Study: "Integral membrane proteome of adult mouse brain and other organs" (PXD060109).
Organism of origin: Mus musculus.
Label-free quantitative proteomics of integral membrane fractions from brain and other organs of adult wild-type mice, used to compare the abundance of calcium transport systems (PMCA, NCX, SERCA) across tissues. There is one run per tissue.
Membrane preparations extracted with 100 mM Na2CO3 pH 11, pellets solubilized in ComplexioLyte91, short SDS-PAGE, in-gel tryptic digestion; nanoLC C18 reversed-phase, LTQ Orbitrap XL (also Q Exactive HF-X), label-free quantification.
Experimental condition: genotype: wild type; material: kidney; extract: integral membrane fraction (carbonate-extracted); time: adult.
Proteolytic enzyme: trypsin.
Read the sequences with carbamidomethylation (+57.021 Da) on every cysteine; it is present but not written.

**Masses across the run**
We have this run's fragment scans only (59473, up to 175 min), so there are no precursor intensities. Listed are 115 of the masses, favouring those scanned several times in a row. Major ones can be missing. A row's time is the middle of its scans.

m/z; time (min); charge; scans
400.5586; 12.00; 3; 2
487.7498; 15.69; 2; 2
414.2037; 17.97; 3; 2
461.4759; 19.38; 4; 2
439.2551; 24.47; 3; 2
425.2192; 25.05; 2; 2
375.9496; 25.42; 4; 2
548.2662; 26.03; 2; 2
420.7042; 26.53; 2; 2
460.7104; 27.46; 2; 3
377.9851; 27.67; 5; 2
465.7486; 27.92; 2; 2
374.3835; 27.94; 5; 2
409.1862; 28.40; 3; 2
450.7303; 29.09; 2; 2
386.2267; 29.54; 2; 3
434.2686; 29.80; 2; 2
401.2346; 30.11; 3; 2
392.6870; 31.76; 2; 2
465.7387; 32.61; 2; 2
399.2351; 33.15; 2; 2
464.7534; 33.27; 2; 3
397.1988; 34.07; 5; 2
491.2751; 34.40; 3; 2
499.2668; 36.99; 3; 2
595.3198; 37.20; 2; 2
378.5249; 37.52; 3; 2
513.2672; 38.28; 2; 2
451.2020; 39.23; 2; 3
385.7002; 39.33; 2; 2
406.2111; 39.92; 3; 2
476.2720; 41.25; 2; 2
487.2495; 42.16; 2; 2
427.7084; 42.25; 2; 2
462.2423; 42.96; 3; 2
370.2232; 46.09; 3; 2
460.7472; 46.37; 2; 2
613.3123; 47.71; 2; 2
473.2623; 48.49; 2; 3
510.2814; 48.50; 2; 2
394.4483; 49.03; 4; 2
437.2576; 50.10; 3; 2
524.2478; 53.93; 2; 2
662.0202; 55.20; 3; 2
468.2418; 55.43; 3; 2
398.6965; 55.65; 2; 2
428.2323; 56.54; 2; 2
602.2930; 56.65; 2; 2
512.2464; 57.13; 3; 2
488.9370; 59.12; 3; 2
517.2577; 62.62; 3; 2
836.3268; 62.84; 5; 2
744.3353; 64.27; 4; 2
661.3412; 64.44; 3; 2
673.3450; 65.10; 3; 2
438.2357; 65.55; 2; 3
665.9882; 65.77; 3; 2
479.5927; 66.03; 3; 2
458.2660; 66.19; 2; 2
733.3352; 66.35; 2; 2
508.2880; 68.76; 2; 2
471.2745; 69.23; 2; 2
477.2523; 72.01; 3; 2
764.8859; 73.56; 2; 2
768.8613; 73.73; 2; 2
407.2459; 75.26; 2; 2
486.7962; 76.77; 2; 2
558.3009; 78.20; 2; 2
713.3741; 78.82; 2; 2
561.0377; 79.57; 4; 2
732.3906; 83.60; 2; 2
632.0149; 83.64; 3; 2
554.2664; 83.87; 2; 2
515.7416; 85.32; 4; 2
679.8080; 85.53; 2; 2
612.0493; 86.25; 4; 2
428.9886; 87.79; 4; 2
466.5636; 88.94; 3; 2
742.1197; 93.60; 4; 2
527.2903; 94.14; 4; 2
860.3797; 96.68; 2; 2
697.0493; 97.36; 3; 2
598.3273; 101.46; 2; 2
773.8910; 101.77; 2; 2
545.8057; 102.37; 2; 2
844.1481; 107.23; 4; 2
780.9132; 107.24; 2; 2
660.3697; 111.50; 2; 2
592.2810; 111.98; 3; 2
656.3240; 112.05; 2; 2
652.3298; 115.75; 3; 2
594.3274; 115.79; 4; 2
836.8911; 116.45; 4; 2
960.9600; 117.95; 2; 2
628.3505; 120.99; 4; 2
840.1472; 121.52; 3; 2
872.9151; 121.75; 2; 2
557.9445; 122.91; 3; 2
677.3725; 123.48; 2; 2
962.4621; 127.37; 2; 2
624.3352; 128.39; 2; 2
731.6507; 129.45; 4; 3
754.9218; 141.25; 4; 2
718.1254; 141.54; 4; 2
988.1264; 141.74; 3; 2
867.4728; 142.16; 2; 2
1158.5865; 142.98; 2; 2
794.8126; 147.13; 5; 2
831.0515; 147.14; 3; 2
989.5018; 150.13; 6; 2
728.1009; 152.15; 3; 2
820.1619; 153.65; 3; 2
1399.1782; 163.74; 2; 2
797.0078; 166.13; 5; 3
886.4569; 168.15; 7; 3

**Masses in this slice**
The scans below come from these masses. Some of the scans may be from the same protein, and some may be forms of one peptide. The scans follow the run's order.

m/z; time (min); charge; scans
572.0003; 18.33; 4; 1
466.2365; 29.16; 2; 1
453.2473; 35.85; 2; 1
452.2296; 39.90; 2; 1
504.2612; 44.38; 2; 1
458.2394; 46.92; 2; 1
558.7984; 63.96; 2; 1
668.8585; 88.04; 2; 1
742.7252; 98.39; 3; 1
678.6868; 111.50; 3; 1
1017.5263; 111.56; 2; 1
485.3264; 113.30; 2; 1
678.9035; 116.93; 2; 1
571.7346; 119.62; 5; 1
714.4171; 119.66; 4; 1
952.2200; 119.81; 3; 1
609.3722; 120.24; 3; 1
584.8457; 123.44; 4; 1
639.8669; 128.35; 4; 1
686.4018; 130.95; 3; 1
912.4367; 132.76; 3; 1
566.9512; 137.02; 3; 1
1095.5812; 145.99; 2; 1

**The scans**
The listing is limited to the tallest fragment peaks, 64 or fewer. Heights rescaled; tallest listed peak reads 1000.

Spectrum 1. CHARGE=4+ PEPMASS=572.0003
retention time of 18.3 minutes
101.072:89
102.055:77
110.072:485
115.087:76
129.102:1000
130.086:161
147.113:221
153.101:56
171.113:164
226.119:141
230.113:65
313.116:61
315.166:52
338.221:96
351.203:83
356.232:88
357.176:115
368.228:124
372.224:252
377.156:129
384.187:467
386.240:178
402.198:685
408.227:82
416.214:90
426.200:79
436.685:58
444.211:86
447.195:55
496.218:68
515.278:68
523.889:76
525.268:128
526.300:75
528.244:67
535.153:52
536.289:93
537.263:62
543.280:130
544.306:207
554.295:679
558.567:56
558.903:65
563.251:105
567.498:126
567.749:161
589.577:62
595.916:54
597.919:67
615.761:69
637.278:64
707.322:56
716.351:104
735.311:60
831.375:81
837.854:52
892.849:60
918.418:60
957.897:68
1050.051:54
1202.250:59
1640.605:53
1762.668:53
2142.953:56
Ion assignments: y1 +K 147.113; y3 +PQ 372.224; y5(2+) +QE 315.166; y6 +S 716.351; y7 +D 831.375; y8 +S 918.418; y9(2+) +H 528.244; y12(2+) +TQE 707.322; b3 +[-17.0265]-QQH 377.156; b6 +TQE 735.311; b7(2+) +H 436.685; b10(2+) +TQE 615.761; b13(3+) +HSD 523.889; b15(2+) +SQ 892.849; y1-H2O 129.102; y1-NH3 130.086; precursor-H2O(4+) 567.498; precursor-NH3(4+) 567.749; int HTQE 496.218; imm. Q 101.072; imm. E 102.055; imm. H 110.072
Assignment: [-17.0265]-QQHTQEHTQEHSDSQEPQK
Est. probability: 0.99
Source protein: Peroxisome assembly protein 26 (Pex26, Q8BGI5)

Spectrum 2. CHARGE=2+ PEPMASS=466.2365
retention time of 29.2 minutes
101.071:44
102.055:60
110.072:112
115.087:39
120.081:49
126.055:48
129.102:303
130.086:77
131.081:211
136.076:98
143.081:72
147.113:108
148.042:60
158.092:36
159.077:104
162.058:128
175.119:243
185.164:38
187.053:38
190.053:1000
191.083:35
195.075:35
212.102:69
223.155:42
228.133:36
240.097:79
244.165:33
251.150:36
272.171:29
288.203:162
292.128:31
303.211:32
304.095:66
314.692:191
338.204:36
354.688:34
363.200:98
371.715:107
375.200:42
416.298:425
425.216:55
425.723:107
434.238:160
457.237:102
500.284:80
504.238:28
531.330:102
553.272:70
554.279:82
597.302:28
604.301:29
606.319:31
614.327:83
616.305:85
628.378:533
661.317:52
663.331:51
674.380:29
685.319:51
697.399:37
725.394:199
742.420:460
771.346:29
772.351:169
Ion assignments: y1 +K 147.113; y2 +R 303.211; y3 +L 416.298; y4 +D 531.330; y5 +P 628.378; y5(2+) 314.692; y6 +N 742.420; y6(2+) 371.715; b1 +[+42.0106]-M[+15.9949] 190.053; b2 +N 304.095; y1-H2O 129.102; y1-NH3 130.086; y6-NH3 725.394; y6-NH3(2+) 363.200; b2-CH4SO 240.097; a1 162.058; precursor-CH4SO(2+) 434.238; int NP 212.102
Assignment: [+42.0106]-M[+15.9949]NPDLRK
Est. probability: 0.99
Source protein: Peroxisomal acyl-coenzyme A oxidase 1 (Acox1, Q9R0H0)

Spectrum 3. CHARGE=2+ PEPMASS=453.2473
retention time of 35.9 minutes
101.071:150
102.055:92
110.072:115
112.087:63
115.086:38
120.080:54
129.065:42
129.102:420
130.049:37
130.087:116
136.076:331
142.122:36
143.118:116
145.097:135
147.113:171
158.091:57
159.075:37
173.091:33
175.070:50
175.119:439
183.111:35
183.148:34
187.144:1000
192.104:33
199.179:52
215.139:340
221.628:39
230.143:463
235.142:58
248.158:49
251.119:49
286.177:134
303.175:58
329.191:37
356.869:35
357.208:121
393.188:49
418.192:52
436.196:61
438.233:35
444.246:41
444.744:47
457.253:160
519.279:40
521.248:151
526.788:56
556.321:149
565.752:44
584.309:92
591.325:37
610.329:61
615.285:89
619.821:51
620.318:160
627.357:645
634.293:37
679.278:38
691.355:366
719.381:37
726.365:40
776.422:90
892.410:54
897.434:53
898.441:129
Ion assignments: y1 +R 175.119; y3 +AM[+15.9949] 393.188; y4 +Q 521.248; y5 +V 620.318; y6 +A 691.355; b2 +TL 215.139; b3 +A 286.177; y1-NH3 158.091; y3-CH4SO 329.191; y4-CH4SO 457.253; y5-CH4SO 556.321; y6-CH4SO 627.357; a2 187.144; precursor-H2O(2+) 444.246; imm. Q 101.071; imm. R-NH3 112.087
Assignment: TLAVQAM[+15.9949]R
Est. probability: 0.99
Source protein: a variant or close relative of Methyltransferase like 7A1 (Tmt1a, Q8C6B0)

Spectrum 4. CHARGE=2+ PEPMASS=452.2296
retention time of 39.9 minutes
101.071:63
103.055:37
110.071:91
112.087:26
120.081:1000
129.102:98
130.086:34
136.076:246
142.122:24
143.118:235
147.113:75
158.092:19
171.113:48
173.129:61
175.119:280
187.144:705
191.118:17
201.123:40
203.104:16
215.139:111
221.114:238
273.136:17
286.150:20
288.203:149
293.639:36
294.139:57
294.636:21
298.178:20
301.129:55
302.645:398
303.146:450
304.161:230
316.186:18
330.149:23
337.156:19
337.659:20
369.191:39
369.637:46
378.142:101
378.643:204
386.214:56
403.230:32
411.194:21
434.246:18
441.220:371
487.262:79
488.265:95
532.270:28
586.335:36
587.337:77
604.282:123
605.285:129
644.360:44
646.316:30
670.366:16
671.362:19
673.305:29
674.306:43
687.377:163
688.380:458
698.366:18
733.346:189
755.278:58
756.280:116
Ion assignments: y1 +R 175.119; y2 +I 288.203; y3 +D 403.230; y4 +E 532.270; y5 +N 646.316; y6 +S 733.346; b2 +GL 171.113; y1-NH3 158.092; a2 143.118; imm. R-NH3 112.087
Assignment: GLSNEDIR
Est. probability: 0.90
Source protein: Cytochrome P450 CYP4F13 (Cyp4f13, Q99N19)
Further peaks fit a co-eluting peptide: TITVTPNR, charge 2, m/z 451.26; its peaks: b2 215.139; b3 316.186; y3 386.214; y4 487.262; y5 586.335; y6 687.377

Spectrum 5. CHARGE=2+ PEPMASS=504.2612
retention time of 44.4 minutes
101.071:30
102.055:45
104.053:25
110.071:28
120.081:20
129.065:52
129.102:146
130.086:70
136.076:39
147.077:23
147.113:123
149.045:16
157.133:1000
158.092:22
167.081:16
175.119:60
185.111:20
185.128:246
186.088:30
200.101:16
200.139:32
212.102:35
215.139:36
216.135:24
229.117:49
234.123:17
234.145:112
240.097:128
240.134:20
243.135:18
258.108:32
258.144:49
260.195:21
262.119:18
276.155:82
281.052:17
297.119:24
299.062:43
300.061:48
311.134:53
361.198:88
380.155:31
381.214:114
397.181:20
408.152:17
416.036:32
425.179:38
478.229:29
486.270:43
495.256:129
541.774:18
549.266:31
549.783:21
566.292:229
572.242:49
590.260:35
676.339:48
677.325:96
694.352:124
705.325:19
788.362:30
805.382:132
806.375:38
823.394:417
Ion assignments: y1 +K 147.113; y2 +S 234.145; y3 +F 381.214; y4 +N 495.256; y5 +A 566.292; y6 +Q 694.352; y7 +E 823.394; b2 +AI 185.128; y1-H2O 129.102; y1-NH3 130.086; y2-H2O 216.135; y4-NH3 478.229; y5-NH3 549.266; y6-H2O 676.339; y6-NH3 677.325; y7-H2O 805.382; y7-NH3 806.375; a2 157.133; int AN-CO 158.092; int AN 186.088; int QA 200.101; int IE-CO 215.139; int NF-CO 234.123; int EQ-H2O 240.097; int IE 243.135; int EQ 258.108; int NF 262.119; imm. Q 101.071; imm. E 102.055; imm. F 120.081
Assignment: AIEQANFSK
Est. probability: 0.99
Source protein: a variant or close relative of Methyltransferase like 7A1 (Tmt1a, Q8C6B0)

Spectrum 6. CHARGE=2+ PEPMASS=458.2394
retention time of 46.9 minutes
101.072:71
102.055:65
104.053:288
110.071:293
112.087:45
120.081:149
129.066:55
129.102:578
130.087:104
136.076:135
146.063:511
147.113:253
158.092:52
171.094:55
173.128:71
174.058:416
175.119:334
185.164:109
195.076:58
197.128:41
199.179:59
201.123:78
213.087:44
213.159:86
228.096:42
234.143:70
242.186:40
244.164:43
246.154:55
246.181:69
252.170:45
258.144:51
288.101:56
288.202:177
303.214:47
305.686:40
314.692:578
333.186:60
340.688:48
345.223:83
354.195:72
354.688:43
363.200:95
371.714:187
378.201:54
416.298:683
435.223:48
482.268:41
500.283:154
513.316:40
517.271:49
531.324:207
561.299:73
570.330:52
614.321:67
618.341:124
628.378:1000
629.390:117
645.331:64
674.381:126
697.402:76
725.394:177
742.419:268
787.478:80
Against scan 2, the neutral mass is about 15.99 Da lighter. The peaks in common include that scan's y1, y2, y3, y4, y5, y5(2+), y6 and y6(2+). Moved by the same mass: scan 2's b1 to 174.058, b2 to 288.101.
Ion assignments: y1 +K 147.113; y2 +R 303.214; y3 +L 416.298; y4 +D 531.324; y5 +P 628.378; y5(2+) 314.692; y6 +N 742.419; y6(2+) 371.714; b1 +[+42.0106]-M 174.058; b2 +N 288.101; y1-H2O 129.102; y1-NH3 130.087; y4-H2O 513.316; y5-H2O(2+) 305.686; y6-NH3 725.394; y6-NH3(2+) 363.200; a1 146.063; int PD 213.087; imm. M 104.053; imm. R-NH3 112.087
Assignment: [+42.0106]-MNPDLRK
Est. probability: 0.99
Source protein: Peroxisomal acyl-coenzyme A oxidase 1 (Acox1, Q9R0H0)

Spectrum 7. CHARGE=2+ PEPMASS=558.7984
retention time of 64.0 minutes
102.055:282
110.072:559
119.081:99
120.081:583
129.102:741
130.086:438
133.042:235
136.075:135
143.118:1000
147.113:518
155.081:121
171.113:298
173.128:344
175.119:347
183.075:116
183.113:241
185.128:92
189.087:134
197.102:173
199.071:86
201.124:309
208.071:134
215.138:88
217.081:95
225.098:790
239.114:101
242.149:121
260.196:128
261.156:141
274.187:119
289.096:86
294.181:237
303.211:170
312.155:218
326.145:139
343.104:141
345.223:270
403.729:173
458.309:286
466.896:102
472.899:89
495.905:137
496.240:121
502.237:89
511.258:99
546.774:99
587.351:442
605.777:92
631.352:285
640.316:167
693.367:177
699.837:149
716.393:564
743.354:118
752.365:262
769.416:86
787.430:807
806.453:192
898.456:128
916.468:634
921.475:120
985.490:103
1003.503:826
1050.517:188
Ion assignments: y1 +R 175.119; y2 +V 274.187; y3 +A 345.223; y4 +L 458.309; y5 +E 587.351; y5(2+) 294.181; y6 +E 716.393; y7 +A 787.430; y8 +E 916.468; y9 +S 1003.503; b2 +LS 201.124; y7-H2O 769.416; y8-H2O 898.456; y9-H2O 985.490; b2-H2O 183.113; b3-H2O 312.155; a2 173.128; imm. E 102.055
Assignment: LSEAEELAVR
Est. probability: 0.99
Source protein: Peroxisome assembly protein 26 (Pex26, Q8BGI5)

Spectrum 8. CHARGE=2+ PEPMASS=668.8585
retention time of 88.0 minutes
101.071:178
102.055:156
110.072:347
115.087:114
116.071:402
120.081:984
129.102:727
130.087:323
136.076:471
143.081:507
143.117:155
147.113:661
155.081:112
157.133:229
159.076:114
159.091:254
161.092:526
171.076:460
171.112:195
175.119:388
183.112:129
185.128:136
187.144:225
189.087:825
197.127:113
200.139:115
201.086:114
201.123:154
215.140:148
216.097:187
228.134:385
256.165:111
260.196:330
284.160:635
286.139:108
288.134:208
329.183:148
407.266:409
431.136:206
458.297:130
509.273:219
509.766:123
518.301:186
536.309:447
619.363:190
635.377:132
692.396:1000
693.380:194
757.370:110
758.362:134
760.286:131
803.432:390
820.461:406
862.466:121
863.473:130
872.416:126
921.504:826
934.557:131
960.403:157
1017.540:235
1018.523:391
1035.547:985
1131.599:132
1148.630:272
Ion assignments: y1 +K 147.113; y2 +L 260.196; y3 +F 407.266; y4 +E 536.309; y5 +V 635.377; y6 +G 692.396; y7 +Q 820.461; y8 +T 921.504; y9 +N 1035.547; y10 +L 1148.630; b2 +ST 189.087; y1-H2O 129.102; y1-NH3 130.087; y4-H2O 518.301; y7-NH3 803.432; y9-H2O 1017.540; y9-NH3 1018.523; y9-H2O(2+) 509.273; y9-NH3(2+) 509.766; y10-NH3 1131.599; b2-H2O 171.076; b3-H2O 284.160; a2 161.092; int TL-CO 187.144; int TL-H2O 197.127; int LN-CO 200.139; int TL 215.140; int NT 216.097; int LN 228.134; int GVE 286.139; int TLN 329.183; imm. Q 101.071; imm. E 102.055; imm. F 120.081
Assignment: STLNTQGVEFLK
Est. probability: 0.99
Source protein: Cytochrome P450 CYP4F13 (Cyp4f13, Q99N19)

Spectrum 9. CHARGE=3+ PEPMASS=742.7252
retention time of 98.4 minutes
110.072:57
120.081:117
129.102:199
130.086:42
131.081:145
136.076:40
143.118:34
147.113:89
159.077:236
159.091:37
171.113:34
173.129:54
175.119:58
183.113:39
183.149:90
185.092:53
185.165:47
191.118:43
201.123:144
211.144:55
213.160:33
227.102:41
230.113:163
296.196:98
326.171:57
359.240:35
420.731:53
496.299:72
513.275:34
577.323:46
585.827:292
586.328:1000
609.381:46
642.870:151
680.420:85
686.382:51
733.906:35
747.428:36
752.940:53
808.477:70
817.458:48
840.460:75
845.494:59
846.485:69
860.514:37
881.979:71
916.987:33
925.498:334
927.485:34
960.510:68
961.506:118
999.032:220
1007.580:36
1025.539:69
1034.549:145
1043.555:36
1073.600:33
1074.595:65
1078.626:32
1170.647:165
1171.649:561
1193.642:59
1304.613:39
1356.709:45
Ion assignments: y1 +R 175.119; y3 +LA 359.240; y4 +H 496.299; y5 +I 609.381; y6 +A 680.420; y7 +Q 808.477; y13(2+) 752.940; y14(2+) +E 817.458; y15(2+) +E 881.979; y16(2+) +S 925.498; y17(2+) +F 999.032; y18(2+) +A 1034.549; b2 +SA 159.077; b3 +A 230.113; y16-NH3(2+) 916.987; y18-H2O(2+) 1025.539; a2 131.081; int EQRV 513.275; imm. H 110.072; imm. F 120.081
Assignment: SAAFSEEQRVEALQAIHLAR
Est. probability: 0.99
Source protein: Peroxisome assembly protein 26 (Pex26, Q8BGI5)

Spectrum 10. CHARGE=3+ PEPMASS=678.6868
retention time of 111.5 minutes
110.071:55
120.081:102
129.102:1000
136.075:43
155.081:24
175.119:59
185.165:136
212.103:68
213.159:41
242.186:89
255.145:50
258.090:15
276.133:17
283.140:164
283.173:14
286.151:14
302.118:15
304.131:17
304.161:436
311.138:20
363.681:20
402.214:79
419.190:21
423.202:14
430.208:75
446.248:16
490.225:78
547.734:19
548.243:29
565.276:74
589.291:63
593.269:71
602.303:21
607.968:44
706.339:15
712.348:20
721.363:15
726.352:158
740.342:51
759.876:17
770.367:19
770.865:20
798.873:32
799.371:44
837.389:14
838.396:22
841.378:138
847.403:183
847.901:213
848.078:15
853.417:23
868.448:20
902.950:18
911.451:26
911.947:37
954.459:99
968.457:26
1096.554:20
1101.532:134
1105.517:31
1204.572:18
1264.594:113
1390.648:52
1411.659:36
Ion assignments: y1 +R 175.119; y2 +E 304.161; y3 +D 419.190; y4 +A 490.225; y5 +V 589.291; y6 +H 726.352; y6(2+) 363.681; y7 +D 841.378; y8 +I 954.459; y9 +F 1101.532; y10 +Y 1264.594; y11 +F 1411.659; y11(2+) 706.339; y13(2+) +GA 770.367; y14(2+) +G 798.873; y15(2+) +P 847.403; y16(2+) +K 911.451; y16(3+) 607.968; b2 +VL 213.159; y2-H2O 286.151; y15-H2O(2+) 838.396; a2 185.165; int PG 155.081; int PGG 212.103; int LK 242.186; int GAF 276.133; int PGGA 283.140; int FY 311.138; int PGGAF 430.208; int PGGAFY 593.269; imm. H 110.071; imm. F 120.081; imm. Y 136.075; y13(2+) isotope 770.865; y14(2+) isotope 799.371; y15(2+) isotope 847.901; y16(2+) isotope 911.947
Assignment: VLKPGGAFYFIDHVADER
Est. probability: 0.99
Source protein: a variant or close relative of Methyltransferase like 7A1 (Tmt1a, Q8C6B0)

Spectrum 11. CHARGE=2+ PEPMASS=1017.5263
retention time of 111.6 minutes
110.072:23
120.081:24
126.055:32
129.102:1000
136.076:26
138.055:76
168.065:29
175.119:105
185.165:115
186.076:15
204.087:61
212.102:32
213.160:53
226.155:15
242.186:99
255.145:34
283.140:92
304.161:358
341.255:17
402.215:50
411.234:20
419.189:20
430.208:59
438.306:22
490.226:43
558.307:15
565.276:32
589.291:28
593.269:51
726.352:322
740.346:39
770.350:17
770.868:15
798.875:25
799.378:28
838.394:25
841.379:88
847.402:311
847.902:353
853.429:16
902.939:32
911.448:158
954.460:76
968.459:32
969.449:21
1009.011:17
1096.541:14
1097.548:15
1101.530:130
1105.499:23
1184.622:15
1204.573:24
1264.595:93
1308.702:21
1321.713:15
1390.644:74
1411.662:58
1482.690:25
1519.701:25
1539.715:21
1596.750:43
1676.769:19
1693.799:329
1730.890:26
The same neutral mass as scan 10, in a different charge state and at about the same time. The peaks in common include that scan's y7, y8, y9, y10, y11, y14(2+), y15(2+) and y16(2+).
Ion assignments: y1 +R 175.119; y2 +E 304.161; y3 +D 419.189; y4 +A 490.226; y5 +V 589.291; y6 +H 726.352; y7 +D 841.379; y8 +I 954.460; y9 +F 1101.530; y10 +Y 1264.595; y11 +F 1411.662; y12 +A 1482.690; y13 +G 1539.715; y14 +G 1596.750; y14(2+) 798.875; y15 +P 1693.799; y15(2+) 847.402; y16(2+) +K 911.448; b2 +VL 213.160; b3 +K 341.255; b4 +P 438.306; b12 1308.702; b16 1730.890; y15-NH3 1676.769; y15-H2O(2+) 838.394; y16-NH3(2+) 902.939; a2 185.165; precursor-NH3(2+) 1009.011; int PGG 212.102; int KP 226.155; int LK 242.186; int PGGA 283.140; int PGGAF 430.208; int PGGAFY 593.269; imm. H 110.072; imm. F 120.081; imm. Y 136.076; y14(2+) isotope 799.378; y15(2+) isotope 847.902
Assignment: VLKPGGAFYFIDHVADER
Est. probability: 0.99
Source protein: a variant or close relative of Methyltransferase like 7A1 (Tmt1a, Q8C6B0)

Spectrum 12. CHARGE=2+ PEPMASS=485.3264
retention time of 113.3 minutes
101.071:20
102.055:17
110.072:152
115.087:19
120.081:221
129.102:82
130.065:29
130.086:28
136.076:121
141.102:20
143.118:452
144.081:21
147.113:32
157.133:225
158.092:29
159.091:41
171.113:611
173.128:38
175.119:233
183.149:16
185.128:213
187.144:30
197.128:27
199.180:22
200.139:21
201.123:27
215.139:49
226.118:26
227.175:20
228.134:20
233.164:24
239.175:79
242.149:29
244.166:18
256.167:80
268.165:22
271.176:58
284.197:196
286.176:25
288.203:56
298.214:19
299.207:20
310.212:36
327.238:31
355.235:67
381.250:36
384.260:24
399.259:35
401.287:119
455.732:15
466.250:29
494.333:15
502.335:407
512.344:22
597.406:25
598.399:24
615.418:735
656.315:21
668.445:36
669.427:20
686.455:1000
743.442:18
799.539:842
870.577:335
Ion assignments: y1 +R 175.119; y2 +L 288.203; y3 +L 401.287; y4 +T 502.335; y5 +L 615.418; y6 +A 686.455; y7 +L 799.539; y8 +A 870.577; b2 +VA 171.113; b3 +L 284.197; b4 +A 355.235; y1-NH3 158.092; y2-NH3 271.176; y3-NH3 384.260; y5-H2O 597.406; y5-H2O(2+) 299.207; y6-H2O 668.445; y6-NH3 669.427; a2 143.118; a4 327.238; int AL-CO 157.133; int AL 185.128; int LT-CO 187.144; int LT-H2O 197.128; int LL-CO 199.180; int LT 215.139; int LL 227.175; int ALA 256.167; int ALT-H2O 268.165; int ALT 286.176; int LAL 298.214; int LALT 399.259
Assignment: VALALTLLR
Est. probability: 0.99
Source protein: Cytochrome P450 CYP4F13 (Cyp4f13, Q99N19) (or a close relative)

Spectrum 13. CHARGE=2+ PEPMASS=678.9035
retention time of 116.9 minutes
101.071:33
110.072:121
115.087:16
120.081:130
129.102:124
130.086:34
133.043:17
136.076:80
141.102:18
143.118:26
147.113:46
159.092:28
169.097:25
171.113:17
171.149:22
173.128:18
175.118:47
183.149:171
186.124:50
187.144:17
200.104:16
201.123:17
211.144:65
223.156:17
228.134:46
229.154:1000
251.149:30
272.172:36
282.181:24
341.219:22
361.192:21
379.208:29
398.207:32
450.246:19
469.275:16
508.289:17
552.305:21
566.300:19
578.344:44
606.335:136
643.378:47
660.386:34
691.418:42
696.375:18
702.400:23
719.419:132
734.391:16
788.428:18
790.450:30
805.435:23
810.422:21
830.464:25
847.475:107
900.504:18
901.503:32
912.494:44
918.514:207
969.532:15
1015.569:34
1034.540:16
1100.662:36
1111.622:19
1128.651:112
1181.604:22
Ion assignments: y2 +PL 229.154; b2 +LN 228.134; b3 +L 341.219; b4 +Q 469.275; b5 +H 606.335; b6 +I 719.419; b7 +Q 847.475; b8 +A 918.514; b9 +P 1015.569; b9(2+) 508.289; b10 +L 1128.651; y2-H2O 211.144; b6-NH3 702.400; b8-H2O 900.504; b10-NH3 1111.622; a5 578.344; a10 1100.662; int AP-CO 141.102; int AP 169.097; int QA 200.104; int HI-CO 223.156; int HI 251.149; int APL 282.181; int LQH 379.208; int HIQA 450.246; imm. Q 101.071; imm. H 110.072
Assignment: LNLQHIQAPLPL
Est. probability: 0.99
Source protein: a variant or close relative of Methyltransferase like 7A1 (Tmt1a, Q8C6B0)

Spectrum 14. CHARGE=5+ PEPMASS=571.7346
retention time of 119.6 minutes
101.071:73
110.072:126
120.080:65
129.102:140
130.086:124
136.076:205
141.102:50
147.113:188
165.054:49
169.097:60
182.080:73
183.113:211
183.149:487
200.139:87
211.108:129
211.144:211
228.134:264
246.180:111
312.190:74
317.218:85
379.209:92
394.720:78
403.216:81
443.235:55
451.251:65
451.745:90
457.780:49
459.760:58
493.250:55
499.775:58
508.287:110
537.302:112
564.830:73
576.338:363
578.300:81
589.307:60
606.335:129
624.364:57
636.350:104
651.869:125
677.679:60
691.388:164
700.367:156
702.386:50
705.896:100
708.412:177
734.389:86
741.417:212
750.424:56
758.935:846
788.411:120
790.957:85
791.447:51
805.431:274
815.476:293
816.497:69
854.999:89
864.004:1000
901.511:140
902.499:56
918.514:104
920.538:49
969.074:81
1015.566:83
Relative to scan 13, the neutral mass is about 1497.84 Da heavier. Recurring here: that scan's b2, b5, b8, b9 and b9(2+).
Ion assignments: y1 +K 147.113; y2 +V 246.180; y3 +A 317.218; y5 +GY 537.302; y6 +Y 700.367; y11(2+) 651.869; y12(2+) +L 708.412; y13(2+) +T 758.935; y14(2+) +L 815.476; y15(2+) +P 864.004; y15(3+) 576.338; y16(2+) +L 920.538; y17(2+) +P 969.074; b2 +LN 228.134; b5 +LQH 606.335; b8 +IQA 918.514; b8(2+) 459.760; b9 +P 1015.566; b9(2+) 508.287; b10(2+) +L 564.830; y1-H2O 129.102; y1-NH3 130.086; y13-NH3(2+) 750.424; y15-H2O(2+) 854.999; b2-NH3 211.108; b5-NH3 589.307; b6-NH3 702.386; b8-NH3(2+) 451.251; b9-NH3(2+) 499.775; a2 200.139; int AP-CO 141.102; int AP 169.097; int PL-CO 183.149; int PL 211.144; int PLT 312.190; int LQH 379.209; int NLQH 493.250; imm. Q 101.071; imm. H 110.072; imm. Y 136.076
Assignment: LNLQHIQAPLPLTLVRPHIYGYAVK
Est. probability: 0.99
Source protein: a variant or close relative of Methyltransferase like 7A1 (Tmt1a, Q8C6B0)

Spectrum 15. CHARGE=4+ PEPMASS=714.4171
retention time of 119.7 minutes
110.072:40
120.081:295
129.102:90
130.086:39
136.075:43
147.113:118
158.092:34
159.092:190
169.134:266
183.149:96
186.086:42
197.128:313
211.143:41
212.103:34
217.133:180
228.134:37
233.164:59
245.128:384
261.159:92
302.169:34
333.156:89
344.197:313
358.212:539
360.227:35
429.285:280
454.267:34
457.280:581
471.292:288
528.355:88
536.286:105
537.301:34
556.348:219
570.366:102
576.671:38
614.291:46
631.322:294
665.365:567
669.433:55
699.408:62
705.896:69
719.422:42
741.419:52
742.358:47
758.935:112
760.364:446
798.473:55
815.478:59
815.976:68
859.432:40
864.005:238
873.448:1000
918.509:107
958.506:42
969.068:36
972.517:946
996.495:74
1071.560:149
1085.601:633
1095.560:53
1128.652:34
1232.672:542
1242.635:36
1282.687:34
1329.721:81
Same neutral mass as scan 14, in a different charge state and at about the same time. The peaks in common include that scan's b2, b8, y1, y5, y13(2+), y14(2+), y15(2+) and y17(2+).
Ion assignments: y1 +K 147.113; y5 537.301; y13(2+) 758.935; y14(2+) +L 815.478; y15(2+) +P 864.005; y17(2+) +PL 969.068; b2 +LN 228.134; b6 719.422; b8 +QA 918.509; b10 +PL 1128.652; y1-H2O 129.102; y1-NH3 130.086; imm. H 110.072; imm. Y 136.075; y14(2+) isotope 815.976
Assignment: LNLQHIQAPLPLTLVRPHIYGYAVK
Est. probability: 0.90
Source protein: a variant or close relative of Methyltransferase like 7A1 (Tmt1a, Q8C6B0)
Further peaks fit a co-eluting peptide: VPFLVLECPNLK, charge 2, m/z 714.90; its peaks: b2 197.128; b3 344.197; b4 457.280; y4 471.292; b5 556.348; y5 631.322; b6 669.433; y6 760.364; b7 798.473; y7 873.448; b8 958.506; y8 972.517; y9 1085.601; y10 1232.672; b11 1282.687; y11 1329.721

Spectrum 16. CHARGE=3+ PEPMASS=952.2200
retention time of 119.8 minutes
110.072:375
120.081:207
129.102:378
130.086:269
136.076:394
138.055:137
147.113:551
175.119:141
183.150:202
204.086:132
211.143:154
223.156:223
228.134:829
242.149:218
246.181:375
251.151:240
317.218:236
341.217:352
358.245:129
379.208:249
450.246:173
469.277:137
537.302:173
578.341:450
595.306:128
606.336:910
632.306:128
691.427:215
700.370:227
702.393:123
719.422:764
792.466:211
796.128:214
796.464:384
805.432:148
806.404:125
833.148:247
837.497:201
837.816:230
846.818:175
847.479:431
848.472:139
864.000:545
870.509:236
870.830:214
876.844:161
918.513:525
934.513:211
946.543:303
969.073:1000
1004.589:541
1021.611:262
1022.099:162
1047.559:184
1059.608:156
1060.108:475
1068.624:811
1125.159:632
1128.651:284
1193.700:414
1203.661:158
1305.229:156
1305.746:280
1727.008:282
The same neutral mass as scan 15, at another charge and at about the same time. Shared peaks include scan 15's b2, b6, b8, b10, y1, y5, y15(2+) and y17(2+).
Ion assignments: y1 +K 147.113; y2 +V 246.181; y3 +A 317.218; y5 +GY 537.302; y6 +Y 700.370; y9 +PHI 1047.559; y10 +R 1203.661; y15 1727.008; y15(2+) 864.000; y17(2+) +PL 969.073; y18(2+) +A 1004.589; y19(2+) +Q 1068.624; y20(2+) +I 1125.159; y21(2+) +H 1193.700; b2 +LN 228.134; b3 +L 341.217; b4 +Q 469.277; b5 +H 606.336; b6 +I 719.422; b7 +Q 847.479; b8 +A 918.513; b10 +PL 1128.651; b18(2+) 1021.611; b23(2+) 1305.229; y1-H2O 129.102; y1-NH3 130.086; y19-H2O(2+) 1059.608; y19-NH3(2+) 1060.108; y23-NH3(2+) 1305.746; b6-NH3 702.393; a5 578.341; a6 691.427; precursor-NH3(3+) 946.543; int PL-CO 183.150; int PL 211.143; int HI-CO 223.156; int LQ 242.149; int HI 251.151; int LQH 379.208; int HIQA 450.246; imm. H 110.072; imm. Y 136.076
Assignment: LNLQHIQAPLPLTLVRPHIYGYAVK
Est. probability: 0.99
Source protein: a variant or close relative of Methyltransferase like 7A1 (Tmt1a, Q8C6B0)

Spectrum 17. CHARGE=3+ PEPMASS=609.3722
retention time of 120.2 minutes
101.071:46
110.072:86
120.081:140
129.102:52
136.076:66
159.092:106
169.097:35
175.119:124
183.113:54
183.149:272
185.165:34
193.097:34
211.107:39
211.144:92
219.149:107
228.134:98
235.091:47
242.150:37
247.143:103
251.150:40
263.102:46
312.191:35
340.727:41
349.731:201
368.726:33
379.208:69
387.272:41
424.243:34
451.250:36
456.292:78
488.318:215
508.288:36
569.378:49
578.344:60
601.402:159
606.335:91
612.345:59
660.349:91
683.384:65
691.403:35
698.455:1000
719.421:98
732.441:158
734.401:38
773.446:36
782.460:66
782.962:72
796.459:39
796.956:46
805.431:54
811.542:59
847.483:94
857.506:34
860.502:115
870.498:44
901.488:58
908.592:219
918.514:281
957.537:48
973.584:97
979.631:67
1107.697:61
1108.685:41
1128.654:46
Compared with scan 13, the neutral mass is about 469.30 Da heavier. Recurring here: that scan's b2, b5, b6, b7, b8, b9(2+) and b10. Moved by the same mass: scan 13's y2 to 698.455 (y6 here).
Ion assignments: y1 +R 175.119; y3 +LV 387.272; y4 +T 488.318; y5 +L 601.402; y6 +P 698.455; y6(2+) 349.731; y7 +L 811.542; y8 +P 908.592; y9 +A 979.631; y10 +Q 1107.697; b2 +LN 228.134; b5 +LQH 606.335; b6 +I 719.421; b7 +Q 847.483; b7(2+) 424.243; b8 +A 918.514; b9(2+) +P 508.288; b10 +L 1128.654; y6-H2O(2+) 340.727; b2-NH3 211.107; b8-NH3 901.488; b8-NH3(2+) 451.250; a5 578.344; int AP 169.097; int PL-CO 183.149; int PL 211.144; int LQ 242.150; int HI 251.150; int PLT 312.191; int LQH 379.208; imm. Q 101.071; imm. H 110.072
Assignment: LNLQHIQAPLPLTLVR
Est. probability: 0.99
Source protein: a variant or close relative of Methyltransferase like 7A1 (Tmt1a, Q8C6B0)

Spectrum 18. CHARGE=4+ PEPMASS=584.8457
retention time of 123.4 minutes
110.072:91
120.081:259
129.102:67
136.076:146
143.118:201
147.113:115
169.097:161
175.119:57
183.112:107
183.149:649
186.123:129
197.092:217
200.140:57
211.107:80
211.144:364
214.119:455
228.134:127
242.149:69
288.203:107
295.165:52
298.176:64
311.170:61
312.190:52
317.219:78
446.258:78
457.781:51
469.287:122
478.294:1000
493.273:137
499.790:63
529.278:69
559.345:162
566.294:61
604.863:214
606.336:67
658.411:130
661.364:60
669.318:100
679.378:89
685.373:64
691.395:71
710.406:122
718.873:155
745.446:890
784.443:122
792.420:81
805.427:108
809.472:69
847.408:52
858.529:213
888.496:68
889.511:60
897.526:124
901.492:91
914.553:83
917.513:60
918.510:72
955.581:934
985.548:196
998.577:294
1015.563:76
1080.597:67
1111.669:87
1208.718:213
Compared with scan 17, this peptide measures about 510.26 Da heavier. The peaks in common include scan 17's b2, b5 and b8. Moved by the same mass: scan 17's y1 to 685.373 (y5 here), y3 to 897.526 (y7 here), y4 to 998.577 (y8 here), y5 to 1111.669 (y9 here), y6 to 1208.718 (y10 here).
Ion assignments: y2 +IY 295.165; y4 +PH 529.278; y5 +R 685.373; y6 +V 784.443; y7 +L 897.526; y8 +T 998.577; y8(2+) 499.790; y9 +L 1111.669; y10 +P 1208.718; y10(2+) 604.863; y13(2+) +APL 745.446; y14(2+) +Q 809.472; b2 +LN 228.134; b5 +LQH 606.336; b8 +IQA 918.510; b9 +P 1015.563; b2-NH3 211.107; b8-NH3 901.492; a2 200.140; int PLT 312.190; imm. H 110.072; imm. Y 136.076
Assignment: LNLQHIQAPLPLTLVRPHIY
Est. probability: 0.99
Source protein: a variant or close relative of Methyltransferase like 7A1 (Tmt1a, Q8C6B0)

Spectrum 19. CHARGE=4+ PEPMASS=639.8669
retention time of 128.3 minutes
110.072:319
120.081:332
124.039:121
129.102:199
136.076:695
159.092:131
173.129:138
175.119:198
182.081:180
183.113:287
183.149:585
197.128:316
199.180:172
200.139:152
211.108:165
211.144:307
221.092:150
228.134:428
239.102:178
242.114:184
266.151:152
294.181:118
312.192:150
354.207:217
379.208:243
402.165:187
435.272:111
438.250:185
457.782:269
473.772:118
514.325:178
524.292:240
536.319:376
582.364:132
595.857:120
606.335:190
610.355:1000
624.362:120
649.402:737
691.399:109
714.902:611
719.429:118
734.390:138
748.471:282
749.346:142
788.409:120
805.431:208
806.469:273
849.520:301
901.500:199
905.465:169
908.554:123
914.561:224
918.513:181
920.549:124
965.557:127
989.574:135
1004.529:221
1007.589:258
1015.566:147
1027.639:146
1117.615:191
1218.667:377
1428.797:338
Relative to scan 18, the neutral mass is about 220.08 Da heavier. The peaks in common include scan 18's b2, b5, b8 and b9. Shifted by that mass: scan 18's y5 to 905.465 (y7 here), y6 to 1004.529 (y8 here), y7 to 1117.615 (y9 here), y8 to 1218.667 (y10 here), y10 to 1428.797 (y12 here).
Ion assignments: y1 +Y 182.081; y2 +G 239.102; y3 +Y 402.165; y7 905.465; y8 +V 1004.529; y9 +L 1117.615; y10 +T 1218.667; y12 +PL 1428.797; y12(2+) 714.902; b2 +LN 228.134; b5 +LQH 606.335; b8 +IQA 918.513; b9 +P 1015.566; y2-H2O 221.092; b2-NH3 211.108; a2 200.139; int PLT-H2O 294.181; int PLT 312.192; int LQH 379.208; imm. H 110.072; imm. Y 136.076
Assignment: LNLQHIQAPLPLTLVRPHIYGY
Est. probability: 0.99
Source protein: a variant or close relative of Methyltransferase like 7A1 (Tmt1a, Q8C6B0)

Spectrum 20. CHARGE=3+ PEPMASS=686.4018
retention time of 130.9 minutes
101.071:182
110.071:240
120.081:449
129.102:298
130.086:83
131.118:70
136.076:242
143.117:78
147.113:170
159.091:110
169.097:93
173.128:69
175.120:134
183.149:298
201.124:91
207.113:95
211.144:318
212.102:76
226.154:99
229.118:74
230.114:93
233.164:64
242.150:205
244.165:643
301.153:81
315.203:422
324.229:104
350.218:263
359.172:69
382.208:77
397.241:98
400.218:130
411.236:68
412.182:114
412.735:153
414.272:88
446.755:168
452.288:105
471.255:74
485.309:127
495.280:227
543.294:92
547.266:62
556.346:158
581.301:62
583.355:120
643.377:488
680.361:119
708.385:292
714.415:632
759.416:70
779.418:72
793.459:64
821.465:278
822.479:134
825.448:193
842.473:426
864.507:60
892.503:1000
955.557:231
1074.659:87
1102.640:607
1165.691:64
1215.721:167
Ion assignments: y1 +K 147.113; y2 +P 244.165; y3 +A 315.203; y4 +V 414.272; y5 +A 485.309; y6 +A 556.346; y7 +S 643.377; y8 +A 714.415; y9 +Q 842.473; y10 +L 955.557; y12 +PL 1165.691; y12(2+) 583.355; b3 +LVH 350.218; b6 +PNF 708.385; b7 +I 821.465; b7(2+) 411.236; b8 +A 892.503; b8(2+) 446.755; b9(2+) +P 495.280; b10 +L 1102.640; b11 +L 1215.721; y1-H2O 129.102; y1-NH3 130.086; y2-H2O 226.154; y4-NH3 397.241; y9-NH3 825.448; y9-H2O(2+) 412.735; a8 864.507; int AP 169.097; int PL-CO 183.149; int PL 211.144; int PN 212.102; int ASA 230.114; int LQ 242.150; int ASAA 301.153; int PLL 324.229; int PNF 359.172; int LQAS 400.218; int PLLQ 452.288; int PNFIA 543.294; imm. Q 101.071; imm. H 110.071; imm. F 120.081
Assignment: LVHPNFIAPLLQASAAVAPK
Est. probability: 0.99
Source protein: Cytochrome P450 CYP4F13 (Cyp4f13, Q99N19)

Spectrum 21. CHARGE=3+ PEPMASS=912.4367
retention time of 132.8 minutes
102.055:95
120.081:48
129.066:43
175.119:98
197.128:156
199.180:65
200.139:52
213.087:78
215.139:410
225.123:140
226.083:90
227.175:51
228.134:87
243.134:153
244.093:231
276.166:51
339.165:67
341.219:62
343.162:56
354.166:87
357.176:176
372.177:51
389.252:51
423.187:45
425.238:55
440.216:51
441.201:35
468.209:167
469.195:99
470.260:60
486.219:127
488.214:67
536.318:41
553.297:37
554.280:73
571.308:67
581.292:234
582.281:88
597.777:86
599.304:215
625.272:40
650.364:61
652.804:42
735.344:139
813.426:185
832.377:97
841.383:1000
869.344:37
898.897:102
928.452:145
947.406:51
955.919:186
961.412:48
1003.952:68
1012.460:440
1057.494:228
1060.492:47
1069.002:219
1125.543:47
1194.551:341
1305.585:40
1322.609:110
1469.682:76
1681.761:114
Ion assignments: y1 +R 175.119; y2 +T 276.166; y3 +L 389.252; y4 +F 536.318; y5 +N 650.364; y6 +Y 813.426; y7 +D 928.452; y8 +E 1057.494; y9 +H 1194.551; y9(2+) 597.777; y10 +Q 1322.609; y11 +F 1469.682; y11(2+) 735.344; y13 +PD 1681.761; y13(2+) 841.383; y14(2+) +D 898.897; y15(2+) +N 955.919; y16(2+) +L 1012.460; y17(2+) +I 1069.002; y18(2+) +L 1125.543; b2 +EI 243.134; b3 +E 372.177; b4 +N 486.219; b5 +L 599.304; y10-NH3 1305.585; y10-H2O(2+) 652.804; y13-H2O(2+) 832.377; y15-NH3(2+) 947.406; y16-NH3(2+) 1003.952; y17-NH3(2+) 1060.492; b2-H2O 225.123; b3-H2O 354.166; b4-H2O 468.209; b4-NH3 469.195; b5-H2O 581.292; b5-NH3 582.281; a1 102.055; a2 215.139; a5 571.308; int LI-CO 199.180; int NL-CO 200.139; int DP 213.087; int EN-H2O 226.083; int LI 227.175; int NL 228.134; int EN 244.093; int IEN-H2O 339.165; int NLI 341.219; int LND 343.162; int IEN 357.176; int LNDP 440.216; int IENL 470.260; int PDFQ 488.214; int PDFQH 625.272; imm. F 120.081
Assignment: EIENLILNDPDFQHEDYNFLTR
Est. probability: 0.99
Source protein: Peroxisomal acyl-coenzyme A oxidase 1 (Acox1, Q9R0H0)

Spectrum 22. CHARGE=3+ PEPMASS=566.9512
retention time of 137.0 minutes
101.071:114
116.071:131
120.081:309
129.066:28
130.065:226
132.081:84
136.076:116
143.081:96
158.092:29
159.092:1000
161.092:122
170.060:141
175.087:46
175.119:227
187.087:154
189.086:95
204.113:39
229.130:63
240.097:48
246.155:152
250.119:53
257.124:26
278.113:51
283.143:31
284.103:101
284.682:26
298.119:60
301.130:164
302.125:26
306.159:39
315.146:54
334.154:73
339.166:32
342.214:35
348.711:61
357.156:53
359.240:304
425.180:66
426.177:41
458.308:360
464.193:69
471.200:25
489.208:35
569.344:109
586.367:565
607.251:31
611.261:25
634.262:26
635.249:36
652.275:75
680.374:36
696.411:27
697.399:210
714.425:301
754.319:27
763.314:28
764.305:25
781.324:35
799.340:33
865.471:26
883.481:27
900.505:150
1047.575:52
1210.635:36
Ion assignments: y1 +R 175.119; y2 +A 246.155; y3 +L 359.240; y4 +V 458.308; y5 +Q 586.367; y6 +Q 714.425; y7 +W 900.505; y8 +F 1047.575; y9 +Y 1210.635; b2 +ST 189.086; b4 +WN 489.208; b5 +Y 652.275; b6 +F 799.340; y1-NH3 158.092; y2-NH3 229.130; y3-NH3 342.214; y5-NH3 569.344; y6-NH3 697.399; y7-NH3 883.481; b3-H2O 357.156; b4-H2O 471.200; b5-H2O 634.262; b5-NH3 635.249; b6-H2O 781.324; a2 161.092; int NY-CO 250.119; int QQ 257.124; int NY 278.113; int WN 301.130; int FW-CO 306.159; int WQ 315.146; int FW 334.154; int NYF 425.180; int WNY 464.193; int WNYF 611.261; imm. Q 101.071; imm. F 120.081; imm. Y 136.076; imm. W 159.092
Assignment: STWNYFWQQVLAR
Est. probability: 0.99
Source protein: a variant or close relative of Methyltransferase like 7A1 (Tmt1a, Q8C6B0)

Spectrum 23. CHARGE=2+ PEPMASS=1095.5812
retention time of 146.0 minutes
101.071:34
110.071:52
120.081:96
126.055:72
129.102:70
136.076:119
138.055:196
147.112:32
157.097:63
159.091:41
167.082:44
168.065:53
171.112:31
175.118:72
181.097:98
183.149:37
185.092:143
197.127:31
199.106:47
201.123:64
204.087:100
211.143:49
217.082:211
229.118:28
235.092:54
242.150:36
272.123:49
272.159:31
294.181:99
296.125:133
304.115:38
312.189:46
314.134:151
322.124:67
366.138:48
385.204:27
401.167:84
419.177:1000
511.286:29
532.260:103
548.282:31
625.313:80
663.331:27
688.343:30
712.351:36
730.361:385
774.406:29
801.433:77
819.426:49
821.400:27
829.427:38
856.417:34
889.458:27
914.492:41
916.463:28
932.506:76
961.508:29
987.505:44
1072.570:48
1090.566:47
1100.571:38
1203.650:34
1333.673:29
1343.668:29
Ion assignments: y2 +ES 235.092; y3 +S 322.124; y4 +P 419.177; y5 +L 532.260; y7 +PT 730.361; y8 +V 829.427; y9 +S 916.463; y10 +A 987.505; y11 +L 1100.571; b2 +GV 157.097; b3 +D 272.123; b4 +I 385.204; b8 819.426; b9 +L 932.506; b11 +SA 1090.566; b12 +L 1203.650; y2-H2O 217.082; y3-H2O 304.115; y4-H2O 401.167; y7-H2O 712.351; b9-H2O 914.492; b11-H2O 1072.570; a2 129.102; int PS-H2O 167.082; int GL 171.112; int PT-H2O 181.097; int LP-CO 183.149; int PS 185.092; int VP 197.127; int PT 199.106; int LS 201.123; int LP 211.143; int DI 229.118; int TGL 272.159; int PTL-H2O 294.181; int PSE-H2O 296.125; int PTL 312.189; int PSE 314.134; int PTLPSE 625.313; imm. Y 136.076
Assignment: GVDIYTGLLSALASVPTLPSES
Est. probability: 0.99
Source protein: N-acyl-aliphatic-L-amino acid amidohydrolase (Acy1, A0A0R4J050)

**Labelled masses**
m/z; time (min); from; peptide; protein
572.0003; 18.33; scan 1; [-17.0265]-QQHTQEHTQEHSDSQEPQK; Pex26
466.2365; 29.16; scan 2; [+42.0106]-M[+15.9949]NPDLRK; Acox1
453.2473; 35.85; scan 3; TLAVQAM[+15.9949]R; a variant or close relative of Tmt1a
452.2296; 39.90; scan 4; GLSNEDIR; Cyp4f13
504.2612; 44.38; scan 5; AIEQANFSK; a variant or close relative of Tmt1a
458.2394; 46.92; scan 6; [+42.0106]-MNPDLRK; Acox1
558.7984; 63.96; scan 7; LSEAEELAVR; Pex26
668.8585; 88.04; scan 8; STLNTQGVEFLK; Cyp4f13
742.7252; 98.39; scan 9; SAAFSEEQRVEALQAIHLAR; Pex26
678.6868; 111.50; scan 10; VLKPGGAFYFIDHVADER; a variant or close relative of Tmt1a
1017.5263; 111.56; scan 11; VLKPGGAFYFIDHVADER; a variant or close relative of Tmt1a
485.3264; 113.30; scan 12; VALALTLLR; Cyp4f13 (or a close relative)
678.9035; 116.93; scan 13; LNLQHIQAPLPL; a variant or close relative of Tmt1a
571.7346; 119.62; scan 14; LNLQHIQAPLPLTLVRPHIYGYAVK; a variant or close relative of Tmt1a
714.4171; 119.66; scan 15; LNLQHIQAPLPLTLVRPHIYGYAVK; a variant or close relative of Tmt1a
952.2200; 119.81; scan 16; LNLQHIQAPLPLTLVRPHIYGYAVK; a variant or close relative of Tmt1a
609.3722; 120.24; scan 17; LNLQHIQAPLPLTLVR; a variant or close relative of Tmt1a
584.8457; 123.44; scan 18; LNLQHIQAPLPLTLVRPHIY; a variant or close relative of Tmt1a
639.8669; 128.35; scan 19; LNLQHIQAPLPLTLVRPHIYGY; a variant or close relative of Tmt1a
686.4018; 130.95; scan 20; LVHPNFIAPLLQASAAVAPK; Cyp4f13
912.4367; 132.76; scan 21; EIENLILNDPDFQHEDYNFLTR; Acox1
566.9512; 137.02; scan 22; STWNYFWQQVLAR; a variant or close relative of Tmt1a
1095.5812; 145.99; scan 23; GVDIYTGLLSALASVPTLPSES; Acy1

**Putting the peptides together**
- Scans 1, 7 and 9: 3 peptides of Peroxisome assembly protein 26 (Pex26, Q8BGI5). These scans cover residues 170-218 of its 305 residues.
- Scans 2, 6 and 21: 2 peptides of Peroxisomal acyl-coenzyme A oxidase 1 (Acox1, Q9R0H0). These scans cover residues 1-7 and 35-56 of its 661 residues.
- Scans 3, 5, 10, 11, 13, 14, 15, 16, 17, 18, 19 and 22: 9 peptides of Methyltransferase like 7A1 (Tmt1a, Q8C6B0) or of its close relatives.
- Scans 4, 8, 12 and 20: 4 peptides of Cytochrome P450 CYP4F13 (Cyp4f13, Q99N19). These scans cover residues 101-120, 276-287, 311-318 and 479-487 of its 523 residues. 1 of the peptides could also come from a close relative.